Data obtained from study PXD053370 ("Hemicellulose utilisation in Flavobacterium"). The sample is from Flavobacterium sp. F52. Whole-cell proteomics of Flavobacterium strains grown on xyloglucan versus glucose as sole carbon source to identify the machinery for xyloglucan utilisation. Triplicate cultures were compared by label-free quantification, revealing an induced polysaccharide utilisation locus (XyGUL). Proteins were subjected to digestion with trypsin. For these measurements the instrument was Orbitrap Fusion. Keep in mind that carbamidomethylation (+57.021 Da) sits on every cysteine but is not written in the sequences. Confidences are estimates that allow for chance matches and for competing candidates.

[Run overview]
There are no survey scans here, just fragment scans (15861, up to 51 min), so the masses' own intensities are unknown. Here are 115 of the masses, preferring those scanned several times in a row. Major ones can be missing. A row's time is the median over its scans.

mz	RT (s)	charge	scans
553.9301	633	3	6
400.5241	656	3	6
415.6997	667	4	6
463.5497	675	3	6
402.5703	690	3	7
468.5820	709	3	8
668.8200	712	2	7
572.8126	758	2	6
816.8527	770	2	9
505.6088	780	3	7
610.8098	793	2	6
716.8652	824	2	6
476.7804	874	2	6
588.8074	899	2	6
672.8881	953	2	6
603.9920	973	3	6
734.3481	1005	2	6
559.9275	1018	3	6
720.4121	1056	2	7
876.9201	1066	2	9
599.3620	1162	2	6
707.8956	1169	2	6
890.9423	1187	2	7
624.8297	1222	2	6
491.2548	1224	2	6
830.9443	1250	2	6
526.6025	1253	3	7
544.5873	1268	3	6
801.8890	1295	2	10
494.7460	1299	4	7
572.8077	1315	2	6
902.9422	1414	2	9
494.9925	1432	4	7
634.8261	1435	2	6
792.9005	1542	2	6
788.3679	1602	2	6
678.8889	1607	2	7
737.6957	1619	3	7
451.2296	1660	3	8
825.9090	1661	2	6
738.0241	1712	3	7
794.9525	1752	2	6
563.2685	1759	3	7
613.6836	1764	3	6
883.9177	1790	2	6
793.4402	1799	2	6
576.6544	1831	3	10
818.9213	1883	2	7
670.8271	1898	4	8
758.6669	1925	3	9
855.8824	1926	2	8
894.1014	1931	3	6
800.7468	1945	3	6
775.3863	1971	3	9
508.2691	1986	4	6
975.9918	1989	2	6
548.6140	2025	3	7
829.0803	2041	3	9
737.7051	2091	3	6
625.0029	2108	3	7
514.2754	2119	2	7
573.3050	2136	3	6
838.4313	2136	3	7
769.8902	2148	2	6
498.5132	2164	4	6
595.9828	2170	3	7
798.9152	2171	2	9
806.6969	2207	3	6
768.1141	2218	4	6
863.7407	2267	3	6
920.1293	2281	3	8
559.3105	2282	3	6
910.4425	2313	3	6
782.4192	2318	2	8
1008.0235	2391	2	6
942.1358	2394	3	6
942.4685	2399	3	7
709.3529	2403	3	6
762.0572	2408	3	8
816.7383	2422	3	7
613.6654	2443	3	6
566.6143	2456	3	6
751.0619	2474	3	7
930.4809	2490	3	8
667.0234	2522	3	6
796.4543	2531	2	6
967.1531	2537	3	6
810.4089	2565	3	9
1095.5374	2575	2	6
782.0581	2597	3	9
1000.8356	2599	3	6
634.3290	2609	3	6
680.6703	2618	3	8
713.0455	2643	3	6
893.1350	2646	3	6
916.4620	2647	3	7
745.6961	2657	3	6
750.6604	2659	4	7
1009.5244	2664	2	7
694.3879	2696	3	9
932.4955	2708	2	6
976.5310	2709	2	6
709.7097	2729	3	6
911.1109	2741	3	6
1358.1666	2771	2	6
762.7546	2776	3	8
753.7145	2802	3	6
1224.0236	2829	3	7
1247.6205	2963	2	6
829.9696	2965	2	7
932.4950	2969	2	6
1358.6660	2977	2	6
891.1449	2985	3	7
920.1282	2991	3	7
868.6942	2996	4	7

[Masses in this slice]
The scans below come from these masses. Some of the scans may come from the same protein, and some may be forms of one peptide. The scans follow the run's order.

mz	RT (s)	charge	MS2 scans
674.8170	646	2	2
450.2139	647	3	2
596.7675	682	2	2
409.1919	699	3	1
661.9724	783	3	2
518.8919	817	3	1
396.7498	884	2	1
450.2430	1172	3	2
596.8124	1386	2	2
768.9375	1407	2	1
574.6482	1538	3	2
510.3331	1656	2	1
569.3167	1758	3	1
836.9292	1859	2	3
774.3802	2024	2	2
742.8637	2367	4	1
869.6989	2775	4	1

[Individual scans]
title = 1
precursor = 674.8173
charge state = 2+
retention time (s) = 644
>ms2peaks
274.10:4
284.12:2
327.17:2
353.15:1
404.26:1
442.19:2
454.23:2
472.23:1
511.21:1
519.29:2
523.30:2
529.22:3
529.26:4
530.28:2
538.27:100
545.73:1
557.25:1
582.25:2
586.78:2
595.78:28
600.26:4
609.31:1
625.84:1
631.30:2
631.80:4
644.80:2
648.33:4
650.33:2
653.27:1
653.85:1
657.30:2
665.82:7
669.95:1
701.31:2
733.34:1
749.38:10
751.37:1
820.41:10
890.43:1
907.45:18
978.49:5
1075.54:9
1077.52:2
Peptide call: SADPASATEDTKR (high)
From: ThiJ/PfpI family protein (NU08_1746, A0A444W192, Flavobacterium anhuiense)
Annotation:
* 538.27 = y10^2
* 595.78 = y11^2
* 907.45 = y8
* 749.38 = y6
* 820.41 = y7
* 1075.54 = y10
* 665.82 = p-H2O^2
* 978.49 = y9
* 648.33 = y5
* 529.26 = y10-H2O^2
* 274.10 = b3
* 600.26 = b7
* 529.22 = b6
* 586.78 = y11-H2O^2
* 519.29 = y4
* 327.17 = int. PASA
* 631.30 = y12^2
* 582.25 = b7-H2O
* 442.19 = b5
* 284.12 = int. ADP
* 454.23 = y8^2
* 701.31 = b8
* 404.26 = y3
* 511.21 = b6-H2O
* 353.15 = b4-H2O
* 890.43 = y8-NH3
* 557.25 = int. PASATE

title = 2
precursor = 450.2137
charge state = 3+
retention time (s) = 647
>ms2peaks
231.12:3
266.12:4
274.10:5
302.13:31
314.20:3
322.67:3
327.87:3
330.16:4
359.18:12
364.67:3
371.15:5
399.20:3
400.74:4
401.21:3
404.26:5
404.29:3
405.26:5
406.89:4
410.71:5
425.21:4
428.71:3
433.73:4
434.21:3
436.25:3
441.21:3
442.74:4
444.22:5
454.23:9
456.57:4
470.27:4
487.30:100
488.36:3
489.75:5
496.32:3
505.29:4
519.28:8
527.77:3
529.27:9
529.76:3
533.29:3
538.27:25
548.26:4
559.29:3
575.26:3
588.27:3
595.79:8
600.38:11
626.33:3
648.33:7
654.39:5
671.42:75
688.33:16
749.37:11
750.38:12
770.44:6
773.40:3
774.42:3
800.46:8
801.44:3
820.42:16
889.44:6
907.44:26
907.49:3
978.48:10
The same neutral mass as scan 1, in a different charge state and at about the same time. The peaks in common include that scan's y5, y6, y7, y8, y8^2, y9, y10^2 and y11^2.
Peptide call: SADPASATEDTKR (high)
From: ThiJ/PfpI family protein (NU08_1746, A0A444W192, Flavobacterium anhuiense)
Annotation:
* 302.13 = int. ATE
* 907.44 = y8
* 538.27 = y10^2
* 820.42 = y7
* 359.18 = y10^3
* 749.37 = y6
* 978.48 = y9
* 529.27 = y10-H2O^2
* 454.23 = y8^2
* 595.79 = y11^2
* 519.28 = y4
* 648.33 = y5
* 889.44 = y8-H2O
* 371.15 = b4
* 489.75 = y9^2
* 410.71 = y7^2
* 404.26 = y3
* 444.22 = p-H2O^3
* 274.10 = b3
* 529.76 = y10-NH3^2

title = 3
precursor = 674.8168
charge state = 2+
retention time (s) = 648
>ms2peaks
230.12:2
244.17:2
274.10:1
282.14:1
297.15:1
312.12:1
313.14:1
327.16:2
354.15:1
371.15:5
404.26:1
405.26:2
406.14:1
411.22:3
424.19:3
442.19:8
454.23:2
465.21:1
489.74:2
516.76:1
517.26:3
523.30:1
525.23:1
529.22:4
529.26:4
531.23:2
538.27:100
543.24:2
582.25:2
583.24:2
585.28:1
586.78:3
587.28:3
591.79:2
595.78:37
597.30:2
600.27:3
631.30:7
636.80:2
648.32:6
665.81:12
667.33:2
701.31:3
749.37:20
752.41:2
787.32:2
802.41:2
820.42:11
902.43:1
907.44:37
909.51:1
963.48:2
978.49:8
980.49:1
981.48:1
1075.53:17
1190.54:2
Same neutral mass as scan 2, in a different charge state and at about the same time. The peaks in common include that scan's y6, y7, y8, y8^2, y9, y9^2, y10^2 and y11^2.
Peptide call: SADPASATEDTKR (high)
From: ThiJ/PfpI family protein (NU08_1746, A0A444W192, Flavobacterium anhuiense)
Annotation:
* 538.27 = y10^2
* 595.78 = y11^2
* 907.44 = y8
* 749.37 = y6
* 1075.53 = y10
* 665.81 = p-H2O^2
* 820.42 = y7
* 442.19 = b5
* 978.49 = y9
* 631.30 = y12^2
* 648.32 = y5
* 371.15 = b4
* 529.22 = b6
* 529.26 = y10-H2O^2
* 587.28 = y11-NH3^2
* 600.27 = b7
* 424.19 = b5-H2O
* 701.31 = b8
* 586.78 = y11-H2O^2
* 582.25 = b7-H2O
* 489.74 = y9^2
* 454.23 = y8^2
* 1190.54 = y11
* 327.16 = int. PASA
* 802.41 = y7-H2O
* 404.26 = y3
* 274.10 = b3

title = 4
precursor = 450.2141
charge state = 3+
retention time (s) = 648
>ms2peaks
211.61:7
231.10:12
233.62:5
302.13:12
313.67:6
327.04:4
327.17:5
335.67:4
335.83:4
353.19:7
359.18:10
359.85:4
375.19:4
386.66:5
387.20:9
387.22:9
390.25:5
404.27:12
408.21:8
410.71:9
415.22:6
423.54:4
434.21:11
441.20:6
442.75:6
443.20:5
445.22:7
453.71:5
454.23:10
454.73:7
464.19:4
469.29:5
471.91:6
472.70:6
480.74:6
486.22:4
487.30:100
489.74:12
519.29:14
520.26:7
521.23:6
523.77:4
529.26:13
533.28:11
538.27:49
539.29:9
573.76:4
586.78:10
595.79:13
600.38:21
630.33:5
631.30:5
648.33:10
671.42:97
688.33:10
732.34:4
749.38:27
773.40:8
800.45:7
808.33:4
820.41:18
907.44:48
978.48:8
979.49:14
The same neutral mass as scan 1, at another charge and at about the same time. Shared peaks include scan 1's y6, y7, y8, y8^2, y9, y10^2, y11^2 and y12^2.
Peptide call: SADPASATEDTKR (high)
From: ThiJ/PfpI family protein (NU08_1746, A0A444W192, Flavobacterium anhuiense)
Annotation:
* 538.27 = y10^2
* 907.44 = y8
* 749.38 = y6
* 820.41 = y7
* 519.29 = y4
* 595.79 = y11^2
* 529.26 = y10-H2O^2
* 404.27 = y3
* 302.13 = int. ATE
* 489.74 = y9^2
* 359.18 = y10^3
* 454.23 = y8^2
* 648.33 = y5
* 586.78 = y11-H2O^2
* 410.71 = y7^2
* 978.48 = y9
* 445.22 = y8-H2O^2
* 480.74 = y9-H2O^2
* 631.30 = y12^2
* 630.33 = y5-H2O
* 375.19 = y6^2
* 732.34 = y6-NH3

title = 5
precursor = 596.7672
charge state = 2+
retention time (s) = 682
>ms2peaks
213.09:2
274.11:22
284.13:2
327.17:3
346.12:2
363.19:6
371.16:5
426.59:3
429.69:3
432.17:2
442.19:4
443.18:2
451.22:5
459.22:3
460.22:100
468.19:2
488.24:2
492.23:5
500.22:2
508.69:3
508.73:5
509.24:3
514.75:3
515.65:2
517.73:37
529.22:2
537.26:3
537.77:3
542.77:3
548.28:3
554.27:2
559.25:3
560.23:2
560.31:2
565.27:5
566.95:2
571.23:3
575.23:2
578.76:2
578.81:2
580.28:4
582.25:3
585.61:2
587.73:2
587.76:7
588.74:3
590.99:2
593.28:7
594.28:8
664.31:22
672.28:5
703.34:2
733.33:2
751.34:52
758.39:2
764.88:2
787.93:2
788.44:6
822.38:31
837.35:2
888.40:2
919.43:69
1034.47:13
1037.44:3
Compared with scan 3, the neutral mass is about 156.10 Da lighter. The peaks in common include scan 3's b3, b4, b5 and b6. Shifted by that mass: scan 3's y5 to 492.23 (y4 here), y6 to 593.28 (y5 here), y7 to 664.31 (y6 here), y8 to 751.34 (y7 here), y9 to 822.38 (y8 here).
Peptide call: SADPASATEDTK (high)
From: ThiJ/PfpI family protein (NU08_1746, A0A444W192, Flavobacterium anhuiense)
Annotation:
* 460.22 = y9^2
* 919.43 = y9
* 751.34 = y7
* 517.73 = y10^2
* 822.38 = y8
* 664.31 = y6
* 274.11 = b3
* 1034.47 = y10
* 593.28 = y5
* 587.76 = p-H2O^2
* 363.19 = y3
* 451.22 = y9-H2O^2
* 508.73 = y10-H2O^2
* 371.16 = b4
* 492.23 = y4
* 442.19 = b5
* 582.25 = b7-H2O
* 327.17 = int. PASA
* 529.22 = b6
* 346.12 = int. TED
* 733.33 = y7-H2O

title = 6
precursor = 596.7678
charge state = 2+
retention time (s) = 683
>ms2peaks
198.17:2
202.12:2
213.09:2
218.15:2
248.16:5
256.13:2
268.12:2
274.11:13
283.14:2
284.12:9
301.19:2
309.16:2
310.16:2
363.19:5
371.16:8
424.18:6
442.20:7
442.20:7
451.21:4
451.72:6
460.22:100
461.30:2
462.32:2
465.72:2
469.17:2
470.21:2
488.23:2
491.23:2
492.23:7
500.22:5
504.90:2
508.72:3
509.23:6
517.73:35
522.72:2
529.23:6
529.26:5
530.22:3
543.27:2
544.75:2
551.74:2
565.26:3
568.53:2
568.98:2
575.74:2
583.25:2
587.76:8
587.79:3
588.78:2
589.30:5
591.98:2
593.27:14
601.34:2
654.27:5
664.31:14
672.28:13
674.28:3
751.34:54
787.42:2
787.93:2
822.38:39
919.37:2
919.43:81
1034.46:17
The same precursor as scan 5 and at about the same time. Shared peaks include scan 5's y5, y6, y7, y8, y9, y9^2, y10 and y10^2.
Peptide call: SADPASATEDTK (high)
From: ThiJ/PfpI family protein (NU08_1746, A0A444W192, Flavobacterium anhuiense)
Annotation:
* 460.22 = y9^2
* 919.43 = y9
* 751.34 = y7
* 822.38 = y8
* 517.73 = y10^2
* 1034.46 = y10
* 664.31 = y6
* 593.27 = y5
* 274.11 = b3
* 284.12 = int. ADP
* 587.76 = p-H2O^2
* 371.16 = b4
* 442.20 = b5
* 492.23 = y4
* 509.23 = y10-NH3^2
* 424.18 = b5-H2O
* 451.72 = y9-NH3^2
* 529.23 = b6
* 363.19 = y3
* 248.16 = y2
* 451.21 = y9-H2O^2
* 508.72 = y10-H2O^2
* 256.13 = int. PAS
* 544.75 = y11-NH3^2

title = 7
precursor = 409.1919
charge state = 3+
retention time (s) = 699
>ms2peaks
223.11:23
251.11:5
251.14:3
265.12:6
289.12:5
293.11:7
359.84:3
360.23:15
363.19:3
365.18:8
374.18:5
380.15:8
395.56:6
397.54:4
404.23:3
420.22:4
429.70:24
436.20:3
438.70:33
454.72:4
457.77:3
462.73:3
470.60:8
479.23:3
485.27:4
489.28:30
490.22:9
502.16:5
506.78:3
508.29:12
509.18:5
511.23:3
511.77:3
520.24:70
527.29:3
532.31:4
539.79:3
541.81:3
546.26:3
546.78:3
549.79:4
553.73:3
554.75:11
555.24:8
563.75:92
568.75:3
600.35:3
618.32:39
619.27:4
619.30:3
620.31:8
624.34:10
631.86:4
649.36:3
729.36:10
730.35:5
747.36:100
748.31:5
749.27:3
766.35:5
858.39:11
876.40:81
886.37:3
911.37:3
Peptide call: VSYEEEEGRK (high)
From: Cold shock protein CspA (cspV, A0A1G5BH31, Flavobacterium anhuiense)
Annotation:
* 747.36 = y6
* 563.75 = y9^2
* 876.40 = y7
* 520.24 = y8^2
* 618.32 = y5
* 438.70 = y7^2
* 489.28 = y4
* 429.70 = y7-H2O^2
* 360.23 = y3
* 858.39 = y7-H2O
* 554.75 = y9-H2O^2
* 380.15 = int. SYE
* 555.24 = y9-NH3^2
* 365.18 = y6-H2O^2
* 509.18 = int. SYEE
* 374.18 = y6^2
* 511.23 = y8-H2O^2

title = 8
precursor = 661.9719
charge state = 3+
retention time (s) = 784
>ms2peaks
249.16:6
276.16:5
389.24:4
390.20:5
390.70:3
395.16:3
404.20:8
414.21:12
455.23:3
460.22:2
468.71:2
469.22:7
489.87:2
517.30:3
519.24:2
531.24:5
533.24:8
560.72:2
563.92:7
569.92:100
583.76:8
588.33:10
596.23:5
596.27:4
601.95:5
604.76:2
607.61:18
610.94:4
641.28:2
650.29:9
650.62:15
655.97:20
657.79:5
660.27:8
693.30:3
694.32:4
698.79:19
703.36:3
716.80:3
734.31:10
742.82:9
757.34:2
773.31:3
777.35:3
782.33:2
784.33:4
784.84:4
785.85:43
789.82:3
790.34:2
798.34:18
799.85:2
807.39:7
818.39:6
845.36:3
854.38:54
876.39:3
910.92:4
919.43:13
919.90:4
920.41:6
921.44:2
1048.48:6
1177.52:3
Peptide call: YLHGQAHEETDDAQIEK (high)
From: Secretion protein HlyD family protein (NU08_0180, A0A444W4P5, Flavobacterium anhuiense)
Annotation:
* 569.92 = y15^3
* 854.38 = y15^2
* 785.85 = y14^2
* 655.97 = p-H2O^3
* 698.79 = b12^2
* 798.34 = b14^2
* 607.61 = y16^3
* 919.43 = y8
* 414.21 = b3
* 588.33 = y5
* 734.31 = b13^2
* 583.76 = b10^2
* 533.24 = b9^2
* 404.20 = b7^2
* 807.39 = b7
* 1048.48 = y9
* 249.16 = a2
* 818.39 = y7
* 276.16 = y2
* 657.79 = y11^2
* 389.24 = y3
* 910.92 = y16^2
* 1177.52 = y10
* 845.36 = y15-H2O^2
* 789.82 = b14-NH3^2
* 703.36 = y6
* 517.30 = y4
* 693.30 = y12^2
* 777.35 = y14-NH3^2
* 460.22 = y8^2
* 468.71 = b8^2
* 641.28 = b11^2
* 757.34 = y13^2

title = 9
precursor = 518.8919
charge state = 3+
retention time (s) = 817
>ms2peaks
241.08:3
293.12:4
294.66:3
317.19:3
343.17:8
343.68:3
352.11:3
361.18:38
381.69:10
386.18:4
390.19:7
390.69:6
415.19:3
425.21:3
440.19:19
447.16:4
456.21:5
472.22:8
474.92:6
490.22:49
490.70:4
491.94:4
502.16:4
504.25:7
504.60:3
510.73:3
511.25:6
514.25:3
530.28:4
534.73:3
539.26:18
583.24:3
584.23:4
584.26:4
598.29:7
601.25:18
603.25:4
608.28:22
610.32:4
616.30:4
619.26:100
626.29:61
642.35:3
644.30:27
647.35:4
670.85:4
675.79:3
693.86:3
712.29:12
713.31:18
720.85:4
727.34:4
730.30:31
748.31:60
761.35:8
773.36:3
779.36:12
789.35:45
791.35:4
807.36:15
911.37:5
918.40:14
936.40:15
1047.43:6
Peptide call: EGDRVSYEEEEGR (high)
From: Cold shock protein CspA (cspV, A0A1G5BH31, Flavobacterium anhuiense)
Annotation:
* 619.26 = y5
* 626.29 = b6-H2O
* 748.31 = y6
* 490.22 = y4
* 789.35 = b7-H2O
* 361.18 = y3
* 730.30 = y6-H2O
* 644.30 = b6
* 440.19 = b4-H2O
* 539.26 = b5-H2O
* 713.31 = y12^2
* 601.25 = y5-H2O
* 807.36 = b7
* 936.40 = b8
* 918.40 = b8-H2O
* 779.36 = a7
* 343.17 = y3-H2O
* 1047.43 = b9-H2O
* 911.37 = y7
* 616.30 = a6
* 490.70 = y8-H2O^2

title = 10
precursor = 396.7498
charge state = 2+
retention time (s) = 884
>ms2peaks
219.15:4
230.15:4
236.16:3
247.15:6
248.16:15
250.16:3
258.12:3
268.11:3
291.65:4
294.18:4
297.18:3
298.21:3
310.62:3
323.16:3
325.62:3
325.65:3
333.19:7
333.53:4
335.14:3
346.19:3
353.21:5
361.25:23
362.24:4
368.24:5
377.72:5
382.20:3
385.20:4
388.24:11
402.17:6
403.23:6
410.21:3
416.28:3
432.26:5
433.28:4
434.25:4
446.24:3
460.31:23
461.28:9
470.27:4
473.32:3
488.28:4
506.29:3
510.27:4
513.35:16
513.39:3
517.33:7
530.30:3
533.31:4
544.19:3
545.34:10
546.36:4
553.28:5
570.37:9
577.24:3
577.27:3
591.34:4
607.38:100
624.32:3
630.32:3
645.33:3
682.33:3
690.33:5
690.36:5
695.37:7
Peptide call: GKFVITK (fairly high)
From: Invasion protein regulator (BB050_00739, A0AAC9CZF4, Flavobacterium anhuiense)
Annotation:
* 607.38 = y5
* 361.25 = y3
* 460.31 = y4
* 248.16 = y2
* 388.24 = p-NH3^2
* 545.34 = b5
* 461.28 = int. FVIT
* 333.19 = b3
* 432.26 = b4
* 368.24 = y6^2
* 230.15 = y2-H2O

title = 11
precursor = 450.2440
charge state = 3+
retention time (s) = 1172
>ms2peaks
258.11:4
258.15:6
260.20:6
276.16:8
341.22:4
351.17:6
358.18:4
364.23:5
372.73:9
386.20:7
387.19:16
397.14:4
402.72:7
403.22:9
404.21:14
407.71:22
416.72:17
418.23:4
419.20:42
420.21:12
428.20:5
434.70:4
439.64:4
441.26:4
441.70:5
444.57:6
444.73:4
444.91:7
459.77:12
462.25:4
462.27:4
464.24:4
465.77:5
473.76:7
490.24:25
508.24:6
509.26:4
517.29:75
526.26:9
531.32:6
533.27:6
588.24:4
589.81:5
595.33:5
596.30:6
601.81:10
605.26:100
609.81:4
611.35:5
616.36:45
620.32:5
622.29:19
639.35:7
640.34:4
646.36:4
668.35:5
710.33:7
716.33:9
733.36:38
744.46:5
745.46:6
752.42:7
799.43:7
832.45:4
Peptide call: RFDADKVLQEK (high)
From: ThiJ/PfpI family protein (NU08_1746, A0A444W192, Flavobacterium anhuiense)
Annotation:
* 605.26 = b5
* 517.29 = y4
* 616.36 = y5
* 419.20 = b3
* 733.36 = b6
* 490.24 = b4
* 407.71 = b7-H2O^2
* 416.72 = b7^2
* 387.19 = y3-NH3
* 404.21 = y3
* 601.81 = b10^2
* 372.73 = y6^2
* 716.33 = b6-NH3
* 276.16 = y2
* 386.20 = y3-H2O
* 258.15 = y2-H2O
* 744.46 = y6
* 588.24 = b5-NH3
* 358.18 = b6-H2O^2
* 258.11 = int. QE

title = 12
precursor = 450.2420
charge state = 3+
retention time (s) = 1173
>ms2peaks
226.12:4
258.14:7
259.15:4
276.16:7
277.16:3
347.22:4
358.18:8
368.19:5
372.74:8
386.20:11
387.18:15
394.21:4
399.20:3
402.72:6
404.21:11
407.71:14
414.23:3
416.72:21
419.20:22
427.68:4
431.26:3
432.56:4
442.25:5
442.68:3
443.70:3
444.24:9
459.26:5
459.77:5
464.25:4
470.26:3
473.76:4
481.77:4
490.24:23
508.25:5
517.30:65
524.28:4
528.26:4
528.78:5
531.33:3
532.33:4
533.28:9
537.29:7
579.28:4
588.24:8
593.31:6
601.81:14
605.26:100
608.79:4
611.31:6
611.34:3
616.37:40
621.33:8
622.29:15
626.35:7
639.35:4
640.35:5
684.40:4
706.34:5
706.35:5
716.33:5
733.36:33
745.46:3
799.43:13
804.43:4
The same precursor as scan 11 and at about the same time. Recurring here: that scan's b6, b7^2, b10^2, y2, y3, y4, y5 and y6^2.
Peptide call: RFDADKVLQEK (high)
From: ThiJ/PfpI family protein (NU08_1746, A0A444W192, Flavobacterium anhuiense)
Annotation:
* 605.26 = b5
* 517.30 = y4
* 616.37 = y5
* 733.36 = b6
* 490.24 = b4
* 419.20 = b3
* 416.72 = b7^2
* 387.18 = y3-NH3
* 601.81 = b10^2
* 407.71 = b7-H2O^2
* 404.21 = y3
* 386.20 = y3-H2O
* 444.24 = p-H2O^3
* 358.18 = b6-H2O^2
* 588.24 = b5-NH3
* 372.74 = y6^2
* 258.14 = y2-H2O
* 276.16 = y2
* 537.29 = b9^2
* 528.78 = b9-NH3^2
* 716.33 = b6-NH3
* 464.25 = b8-H2O^2
* 259.15 = y4^2
* 414.23 = int. ADKV
* 470.26 = int. VLQE

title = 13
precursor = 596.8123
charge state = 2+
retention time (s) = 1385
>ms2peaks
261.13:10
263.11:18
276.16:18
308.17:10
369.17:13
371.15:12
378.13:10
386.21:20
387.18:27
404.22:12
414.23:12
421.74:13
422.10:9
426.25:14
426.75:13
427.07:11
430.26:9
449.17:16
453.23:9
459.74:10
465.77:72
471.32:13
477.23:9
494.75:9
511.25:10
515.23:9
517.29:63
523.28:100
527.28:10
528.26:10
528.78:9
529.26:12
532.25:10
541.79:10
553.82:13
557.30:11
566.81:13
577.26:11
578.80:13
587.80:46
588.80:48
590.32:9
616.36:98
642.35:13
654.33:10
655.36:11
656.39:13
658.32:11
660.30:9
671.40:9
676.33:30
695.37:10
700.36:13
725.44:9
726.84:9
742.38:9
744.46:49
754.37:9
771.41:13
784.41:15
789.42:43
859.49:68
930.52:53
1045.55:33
Compared with scan 12, the neutral mass is about 156.09 Da lighter. The peaks in common include that scan's y2, y3, y4 and y5. Moved by the same mass: that scan's b3 to 263.11 (b2 here), b5 to 449.17 (b4 here), b6 to 577.26 (b5 here).
Peptide call: FDADKVLQEK (high)
From: ThiJ/PfpI family protein (NU08_1746, A0A444W192, Flavobacterium anhuiense)
Annotation:
* 523.28 = y9^2
* 616.36 = y5
* 465.77 = y8^2
* 859.49 = y7
* 517.29 = y4
* 930.52 = y8
* 744.46 = y6
* 587.80 = p-H2O^2
* 789.42 = b7
* 1045.55 = y9
* 676.33 = b6
* 387.18 = y3-NH3
* 386.21 = y3-H2O
* 276.16 = y2
* 263.11 = b2
* 449.17 = b4
* 771.41 = b7-H2O
* 421.74 = y7-NH3^2
* 404.22 = y3
* 414.23 = int. ADKV
* 577.26 = b5
* 658.32 = b6-H2O

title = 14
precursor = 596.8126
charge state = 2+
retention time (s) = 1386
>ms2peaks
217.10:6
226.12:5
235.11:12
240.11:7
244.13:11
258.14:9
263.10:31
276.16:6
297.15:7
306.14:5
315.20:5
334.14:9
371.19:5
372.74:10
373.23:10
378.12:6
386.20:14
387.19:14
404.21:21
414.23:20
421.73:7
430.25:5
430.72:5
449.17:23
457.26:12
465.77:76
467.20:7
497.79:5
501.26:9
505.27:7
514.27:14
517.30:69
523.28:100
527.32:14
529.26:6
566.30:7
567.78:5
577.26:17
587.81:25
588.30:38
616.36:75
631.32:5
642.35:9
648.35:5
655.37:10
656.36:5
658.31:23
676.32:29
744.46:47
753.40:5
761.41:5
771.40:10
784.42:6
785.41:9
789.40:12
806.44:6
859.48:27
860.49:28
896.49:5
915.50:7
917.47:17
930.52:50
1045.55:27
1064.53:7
Same precursor as scan 13 and at about the same time. Recurring here: that scan's y4, y5, y6, y7, y8, y8^2, y9 and y9^2.
Peptide call: FDADKVLQEK (high)
From: ThiJ/PfpI family protein (NU08_1746, A0A444W192, Flavobacterium anhuiense)
Annotation:
* 523.28 = y9^2
* 465.77 = y8^2
* 616.36 = y5
* 517.30 = y4
* 930.52 = y8
* 744.46 = y6
* 588.30 = p-NH3^2
* 263.10 = b2
* 676.32 = b6
* 860.49 = y7+i
* 1045.55 = y9
* 859.48 = y7
* 587.81 = p-H2O^2
* 658.31 = b6-H2O
* 449.17 = b4
* 404.21 = y3
* 577.26 = b5
* 917.47 = b8
* 387.19 = y3-NH3
* 514.27 = y9-H2O^2
* 386.20 = y3-H2O
* 457.26 = y8-NH3^2
* 789.40 = b7
* 235.11 = a2
* 372.74 = y6^2
* 771.40 = b7-H2O
* 258.14 = y2-H2O
* 334.14 = b3
* 421.73 = y7-NH3^2
* 276.16 = y2
* 430.25 = y7^2
* 306.14 = a3
* 371.19 = int. LQE
* 761.41 = a7

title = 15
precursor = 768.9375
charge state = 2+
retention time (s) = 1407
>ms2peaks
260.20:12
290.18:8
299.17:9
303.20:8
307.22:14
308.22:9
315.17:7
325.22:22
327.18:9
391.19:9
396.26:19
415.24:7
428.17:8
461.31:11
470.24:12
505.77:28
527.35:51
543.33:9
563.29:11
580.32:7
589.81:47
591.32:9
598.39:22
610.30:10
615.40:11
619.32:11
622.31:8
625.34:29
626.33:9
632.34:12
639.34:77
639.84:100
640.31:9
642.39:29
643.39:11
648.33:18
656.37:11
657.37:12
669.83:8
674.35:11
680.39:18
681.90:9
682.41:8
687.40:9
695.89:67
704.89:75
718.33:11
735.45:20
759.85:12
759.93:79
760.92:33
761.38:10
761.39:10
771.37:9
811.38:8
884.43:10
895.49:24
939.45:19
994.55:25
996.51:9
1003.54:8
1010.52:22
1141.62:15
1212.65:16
Peptide call: KPVAFVCHAPAVLK (high)
From: ThiJ/PfpI family protein (NU08_1746, A0A444W192, Flavobacterium anhuiense)
Annotation:
* 639.84 = b12^2+i
* 759.93 = p-H2O^2
* 639.34 = b12^2
* 704.89 = y13^2
* 695.89 = b13^2
* 527.35 = y5
* 589.81 = b11^2
* 642.39 = b6
* 505.77 = b9^2
* 994.55 = y9
* 895.49 = y8
* 325.22 = b3
* 598.39 = y6
* 1010.52 = b9
* 735.45 = y7
* 396.26 = b4
* 1212.65 = y11
* 1141.62 = y10
* 260.20 = y2
* 470.24 = b8^2
* 656.37 = y12^2
* 543.33 = b5
* 415.24 = int. PVAF

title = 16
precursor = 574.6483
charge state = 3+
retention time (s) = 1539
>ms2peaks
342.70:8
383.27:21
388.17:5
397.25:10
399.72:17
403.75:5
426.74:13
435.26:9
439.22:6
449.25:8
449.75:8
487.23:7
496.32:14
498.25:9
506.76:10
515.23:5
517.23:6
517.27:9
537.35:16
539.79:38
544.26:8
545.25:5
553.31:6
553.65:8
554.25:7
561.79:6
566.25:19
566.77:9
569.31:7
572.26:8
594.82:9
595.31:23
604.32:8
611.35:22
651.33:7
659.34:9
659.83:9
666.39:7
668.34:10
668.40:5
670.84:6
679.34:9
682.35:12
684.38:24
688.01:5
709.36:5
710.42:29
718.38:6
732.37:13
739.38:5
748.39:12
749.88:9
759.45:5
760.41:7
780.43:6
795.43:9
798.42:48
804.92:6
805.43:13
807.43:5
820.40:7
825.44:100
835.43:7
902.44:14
Peptide call: LLRPGM(+15.99)NVDVDVHLK (high)
From: Secretion protein HlyD family protein (NU08_0180, A0A444W4P5, Flavobacterium anhuiense)
Annotation:
* 825.44 = y7
* 798.42 = b7
* 710.42 = y6
* 684.38 = b6
* 611.35 = y5
* 383.27 = b3
* 399.72 = b7^2
* 537.35 = b5
* 496.32 = y4
* 748.39 = y13^2
* 506.76 = b9^2
* 397.25 = y3
* 498.25 = b9-NH3^2
* 449.75 = b8^2+i
* 553.65 = p-CH4SO^3+i
* 342.70 = b6^2
* 449.25 = b8^2
* 804.92 = y14^2
* 553.31 = p-CH4SO^3
* 807.43 = y7-H2O
* 739.38 = y13-H2O^2
* 515.23 = int. PGM(+15.99)NV

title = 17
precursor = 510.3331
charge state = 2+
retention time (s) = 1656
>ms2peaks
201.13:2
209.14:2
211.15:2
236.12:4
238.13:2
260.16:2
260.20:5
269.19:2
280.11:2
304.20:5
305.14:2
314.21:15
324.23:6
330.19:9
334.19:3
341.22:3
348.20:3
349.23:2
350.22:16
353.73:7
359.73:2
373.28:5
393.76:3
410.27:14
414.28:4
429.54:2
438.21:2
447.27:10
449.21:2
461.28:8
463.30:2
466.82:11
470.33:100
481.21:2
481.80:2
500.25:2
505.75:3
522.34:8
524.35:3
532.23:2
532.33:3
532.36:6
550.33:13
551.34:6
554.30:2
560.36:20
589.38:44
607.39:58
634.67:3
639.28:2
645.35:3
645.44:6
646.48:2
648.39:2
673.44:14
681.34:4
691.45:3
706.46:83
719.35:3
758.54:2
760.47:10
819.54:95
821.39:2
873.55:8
Peptide call: SLLVHPLIK (high)
Annotation:
* 470.33 = y4
* 819.54 = y7
* 706.46 = y6
* 607.39 = y5
* 314.21 = b3
* 410.27 = y7^2
* 550.33 = b5
* 466.82 = y8^2
* 760.47 = b7
* 447.27 = int. LVHP
* 461.28 = int. HPLI
* 873.55 = b8
* 522.34 = a5
* 353.73 = y6^2
* 324.23 = int. PLI
* 260.20 = y2
* 304.20 = y5^2
* 373.28 = y3
* 532.33 = b5-H2O
* 348.20 = int. HPL
* 334.19 = int. VHP
* 463.30 = int. LLVH

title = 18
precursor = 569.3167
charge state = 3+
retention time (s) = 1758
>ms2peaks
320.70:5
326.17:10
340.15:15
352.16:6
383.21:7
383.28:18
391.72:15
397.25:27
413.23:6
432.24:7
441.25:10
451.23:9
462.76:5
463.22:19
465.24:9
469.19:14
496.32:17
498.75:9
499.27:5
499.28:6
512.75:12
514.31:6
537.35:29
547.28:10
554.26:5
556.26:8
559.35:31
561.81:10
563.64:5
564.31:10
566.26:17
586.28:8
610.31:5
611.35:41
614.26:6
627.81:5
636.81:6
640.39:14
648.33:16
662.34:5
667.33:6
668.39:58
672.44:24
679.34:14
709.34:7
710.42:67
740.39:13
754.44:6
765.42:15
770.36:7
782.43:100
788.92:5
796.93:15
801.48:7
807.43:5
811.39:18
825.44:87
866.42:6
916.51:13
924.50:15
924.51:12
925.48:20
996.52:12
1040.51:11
Compared with scan 16, this peptide measures about 15.99 Da lighter. The peaks in common include that scan's b3, b5, y3, y4, y5, y6 and y7. Moved by the same mass, divided by the ion's charge: that scan's b6 to 668.39, b7 to 782.43, b7^2 to 391.72, b8^2 to 441.25, y13^2 to 740.39.
Peptide call: LLRPGMNVDVDVHLK (high)
From: Secretion protein HlyD family protein (NU08_0180, A0A444W4P5, Flavobacterium anhuiense)
Annotation:
* 782.43 = b7
* 825.44 = y7
* 710.42 = y6
* 668.39 = b6
* 611.35 = y5
* 537.35 = b5
* 397.25 = y3
* 383.28 = b3
* 496.32 = y4
* 391.72 = b7^2
* 796.93 = y14^2
* 640.39 = a6
* 740.39 = y13^2
* 996.52 = b9
* 924.51 = y8
* 441.25 = b8^2
* 451.23 = int. VDVH
* 465.24 = int. DVHL
* 383.21 = b7-NH3^2
* 352.16 = int. DVH
* 614.26 = int. PGMNVD
* 754.44 = a7
* 413.23 = y7^2
* 807.43 = y7-H2O
* 563.64 = p-NH3^3
* 662.34 = y12^2
* 462.76 = y8^2

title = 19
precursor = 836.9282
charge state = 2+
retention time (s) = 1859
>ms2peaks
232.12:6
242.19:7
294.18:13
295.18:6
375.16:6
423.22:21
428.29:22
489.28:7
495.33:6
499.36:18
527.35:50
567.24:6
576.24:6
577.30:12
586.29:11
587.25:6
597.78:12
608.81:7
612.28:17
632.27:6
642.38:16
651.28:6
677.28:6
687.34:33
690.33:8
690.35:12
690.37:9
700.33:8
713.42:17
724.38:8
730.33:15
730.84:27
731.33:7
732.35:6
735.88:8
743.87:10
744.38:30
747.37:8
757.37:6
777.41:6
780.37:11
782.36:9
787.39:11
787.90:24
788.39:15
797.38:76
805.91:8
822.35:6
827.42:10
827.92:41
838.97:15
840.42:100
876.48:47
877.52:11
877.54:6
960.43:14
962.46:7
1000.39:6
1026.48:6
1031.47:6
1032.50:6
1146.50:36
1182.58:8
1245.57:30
Peptide call: VSLKVDAYPNYEFK (high)
From: Secretion protein HlyD family protein (NU08_0180, A0A444W4P5, Flavobacterium anhuiense)
Annotation:
* 797.38 = y6
* 527.35 = b5
* 876.48 = b8
* 827.92 = p-H2O^2
* 1146.50 = y9
* 687.34 = y11^2
* 1245.57 = y10
* 428.29 = b4
* 423.22 = y3
* 499.36 = a5
* 713.42 = b7
* 642.38 = b6
* 960.43 = y7
* 294.18 = y2
* 690.35 = b12^2
* 586.29 = y4
* 780.37 = y6-NH3
* 787.39 = y13^2
* 743.87 = y12^2
* 700.33 = y5
* 651.28 = int. PNYEF
* 375.16 = int. YPN
* 1031.47 = y8

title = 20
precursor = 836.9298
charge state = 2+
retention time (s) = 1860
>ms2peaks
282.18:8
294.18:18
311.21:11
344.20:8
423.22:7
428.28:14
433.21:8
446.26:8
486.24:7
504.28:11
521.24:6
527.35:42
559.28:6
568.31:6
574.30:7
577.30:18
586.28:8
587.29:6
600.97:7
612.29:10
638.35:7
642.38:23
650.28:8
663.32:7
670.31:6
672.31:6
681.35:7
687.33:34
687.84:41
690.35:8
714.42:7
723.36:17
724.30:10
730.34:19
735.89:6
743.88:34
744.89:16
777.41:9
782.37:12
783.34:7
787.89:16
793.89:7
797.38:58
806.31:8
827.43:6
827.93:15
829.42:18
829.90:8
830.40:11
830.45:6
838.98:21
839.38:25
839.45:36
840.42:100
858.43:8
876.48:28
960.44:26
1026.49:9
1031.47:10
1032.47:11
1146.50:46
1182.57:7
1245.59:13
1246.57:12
Same precursor as scan 19 and at about the same time. The peaks in common include that scan's y4, y6, y7, y8, y9, y10, y11^2 and y12^2.
Peptide call: VSLKVDAYPNYEFK (high)
From: Secretion protein HlyD family protein (NU08_0180, A0A444W4P5, Flavobacterium anhuiense)
Annotation:
* 797.38 = y6
* 1146.50 = y9
* 527.35 = b5
* 687.84 = y11^2+i
* 687.33 = y11^2
* 743.88 = y12^2
* 876.48 = b8
* 960.44 = y7
* 642.38 = b6
* 294.18 = y2
* 827.93 = p-H2O^2
* 428.28 = b4
* 1245.59 = y10
* 1032.47 = y8+i
* 1031.47 = y8
* 586.28 = y4
* 690.35 = b12^2
* 282.18 = b3-H2O
* 681.35 = b12-H2O^2
* 423.22 = y3

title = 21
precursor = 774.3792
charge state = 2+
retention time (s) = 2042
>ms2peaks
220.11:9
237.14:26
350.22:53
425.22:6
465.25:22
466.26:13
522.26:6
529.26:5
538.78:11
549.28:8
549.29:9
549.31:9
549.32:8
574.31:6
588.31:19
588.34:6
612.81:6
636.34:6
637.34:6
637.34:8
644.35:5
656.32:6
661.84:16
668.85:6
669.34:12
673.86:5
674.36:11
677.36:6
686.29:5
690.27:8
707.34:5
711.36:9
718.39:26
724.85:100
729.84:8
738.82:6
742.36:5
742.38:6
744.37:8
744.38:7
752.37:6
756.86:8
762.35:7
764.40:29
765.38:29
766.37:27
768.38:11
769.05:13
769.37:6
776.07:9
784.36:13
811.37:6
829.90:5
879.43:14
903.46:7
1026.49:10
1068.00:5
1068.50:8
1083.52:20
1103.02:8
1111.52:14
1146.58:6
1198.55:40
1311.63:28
Peptide call: VHLDGFDQSNFLR (high)
Annotation:
* 724.85 = y12^2
* 350.22 = b3
* 1198.55 = y10
* 765.38 = p-H2O^2
* 764.40 = y6
* 1311.63 = y11
* 237.14 = b2
* 465.25 = b4
* 1083.52 = y9
* 879.43 = y7
* 784.36 = b7
* 669.34 = b6
* 1026.49 = y8
* 549.32 = y4
* 656.32 = y11^2
* 636.34 = y5

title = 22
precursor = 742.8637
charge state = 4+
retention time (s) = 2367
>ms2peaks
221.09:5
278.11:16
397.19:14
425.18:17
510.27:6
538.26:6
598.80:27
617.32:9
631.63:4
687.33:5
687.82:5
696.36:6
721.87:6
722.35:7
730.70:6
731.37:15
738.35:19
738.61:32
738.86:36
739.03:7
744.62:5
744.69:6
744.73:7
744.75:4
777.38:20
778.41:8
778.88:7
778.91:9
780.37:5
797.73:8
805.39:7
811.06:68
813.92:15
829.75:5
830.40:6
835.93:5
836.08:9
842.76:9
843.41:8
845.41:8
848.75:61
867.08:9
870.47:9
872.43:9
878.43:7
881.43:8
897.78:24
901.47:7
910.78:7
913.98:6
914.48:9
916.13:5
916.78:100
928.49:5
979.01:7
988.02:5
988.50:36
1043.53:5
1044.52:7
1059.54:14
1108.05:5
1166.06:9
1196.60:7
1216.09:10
Peptide call: GYGFITDEETGKDIFVHASGINAEELR (high)
From: Cold shock protein CspA (cspV, A0A1G5BH31, Flavobacterium anhuiense)
Annotation:
* 916.78 = y25^3
* 811.06 = y22^3
* 848.75 = y23^3
* 738.86 = p-NH3^4+i
* 988.50 = y9
* 738.61 = p-NH3^4
* 598.80 = y11^2
* 897.78 = y24^3
* 777.38 = y21^3
* 738.35 = p-H2O^4
* 425.18 = b4
* 278.11 = b3
* 731.37 = y6
* 397.19 = a4
* 1059.54 = y10
* 1216.09 = y22^2
* 778.91 = y14^2+i
* 617.32 = y5
* 778.41 = y14^2
* 901.47 = y8
* 979.01 = y18^2
* 739.03 = y20^3
* 1196.60 = y11
* 510.27 = a5
* 721.87 = y13^2
* 538.26 = b5
* 1108.05 = y20^2
* 928.49 = y17^2
* 835.93 = y15^2
* 1043.53 = y19^2
* 221.09 = b2

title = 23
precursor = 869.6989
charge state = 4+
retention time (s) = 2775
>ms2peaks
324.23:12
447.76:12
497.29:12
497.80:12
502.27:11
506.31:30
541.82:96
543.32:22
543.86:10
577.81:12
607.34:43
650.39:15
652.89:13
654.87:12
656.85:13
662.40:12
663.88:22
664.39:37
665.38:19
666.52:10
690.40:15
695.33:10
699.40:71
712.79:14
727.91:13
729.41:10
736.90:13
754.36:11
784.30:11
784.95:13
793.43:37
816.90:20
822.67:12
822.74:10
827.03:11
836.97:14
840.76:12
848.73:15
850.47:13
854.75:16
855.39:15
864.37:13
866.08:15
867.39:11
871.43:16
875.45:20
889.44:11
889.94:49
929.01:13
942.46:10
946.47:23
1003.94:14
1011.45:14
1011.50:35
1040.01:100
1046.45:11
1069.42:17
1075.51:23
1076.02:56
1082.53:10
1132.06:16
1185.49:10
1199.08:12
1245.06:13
Peptide call: LRPIIMTSVAMIAGMLPMAIGHGEGGDQVSPLGR (low)
Annotation:
* 1040.01 = y21^2
* 541.82 = b10^2
* 699.40 = b13^2
* 1076.02 = y22^2+i
* 607.34 = b11^2
* 793.43 = b15^2
* 1011.50 = y20^2
* 506.31 = b9^2
* 1075.51 = y22^2
* 663.88 = b12^2
* 1132.06 = y23^2
* 690.40 = b13-H2O^2
* 727.91 = b14^2
* 324.23 = int. PII
* 497.29 = b9-H2O^2
* 447.76 = b8-H2O^2
* 654.87 = b12-H2O^2
* 889.44 = y18^2

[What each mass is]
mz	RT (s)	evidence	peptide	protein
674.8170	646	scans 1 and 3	SADPASATEDTKR	ThiJ/PfpI family protein (A0A444W192)
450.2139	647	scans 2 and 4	SADPASATEDTKR	ThiJ/PfpI family protein (A0A444W192)
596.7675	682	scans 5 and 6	SADPASATEDTK	ThiJ/PfpI family protein (A0A444W192)
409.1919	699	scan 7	VSYEEEEGRK	cspV
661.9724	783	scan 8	YLHGQAHEETDDAQIEK	Secretion protein HlyD family protein (A0A444W4P5)
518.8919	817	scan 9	EGDRVSYEEEEGR	cspV
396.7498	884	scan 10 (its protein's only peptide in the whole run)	GKFVITK	Invasion protein regulator (A0AAC9CZF4) (rests on one peptide)
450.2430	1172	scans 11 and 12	RFDADKVLQEK	ThiJ/PfpI family protein (A0A444W192)
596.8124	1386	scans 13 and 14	FDADKVLQEK	ThiJ/PfpI family protein (A0A444W192)
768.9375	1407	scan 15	KPVAFVCHAPAVLK	ThiJ/PfpI family protein (A0A444W192)
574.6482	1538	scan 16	LLRPGM(+15.99)NVDVDVHLK	Secretion protein HlyD family protein (A0A444W4P5)
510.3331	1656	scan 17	SLLVHPLIK	-
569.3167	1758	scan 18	LLRPGMNVDVDVHLK	Secretion protein HlyD family protein (A0A444W4P5)
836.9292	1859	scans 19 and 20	VSLKVDAYPNYEFK	Secretion protein HlyD family protein (A0A444W4P5)
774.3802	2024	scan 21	VHLDGFDQSNFLR	-
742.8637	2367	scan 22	GYGFITDEETGKDIFVHASGINAEELR	cspV
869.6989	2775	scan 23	LRPIIMTSVAMIAGMLPMAIGHGEGGDQVSPLGR (uncertain)	-

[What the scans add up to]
- Scans 1, 2, 3, 4, 5, 6, 11, 12, 13, 14 and 15: 5 peptides of ThiJ/PfpI family protein (NU08_1746, A0A444W192, Flavobacterium anhuiense). These scans cover residues 86-108 and 156-169 of its 253 residues.
- Scans 7, 9 and 22: 3 peptides of Cold shock protein CspA (cspV, A0A1G5BH31, Flavobacterium anhuiense). These scans cover residues 14-54 of its 64 residues.
- Scans 8, 16, 18, 19 and 20: 3 peptides of Secretion protein HlyD family protein (NU08_0180, A0A444W4P5, Flavobacterium anhuiense). These scans cover residues 29-45, 282-295 and 345-359 of its 359 residues.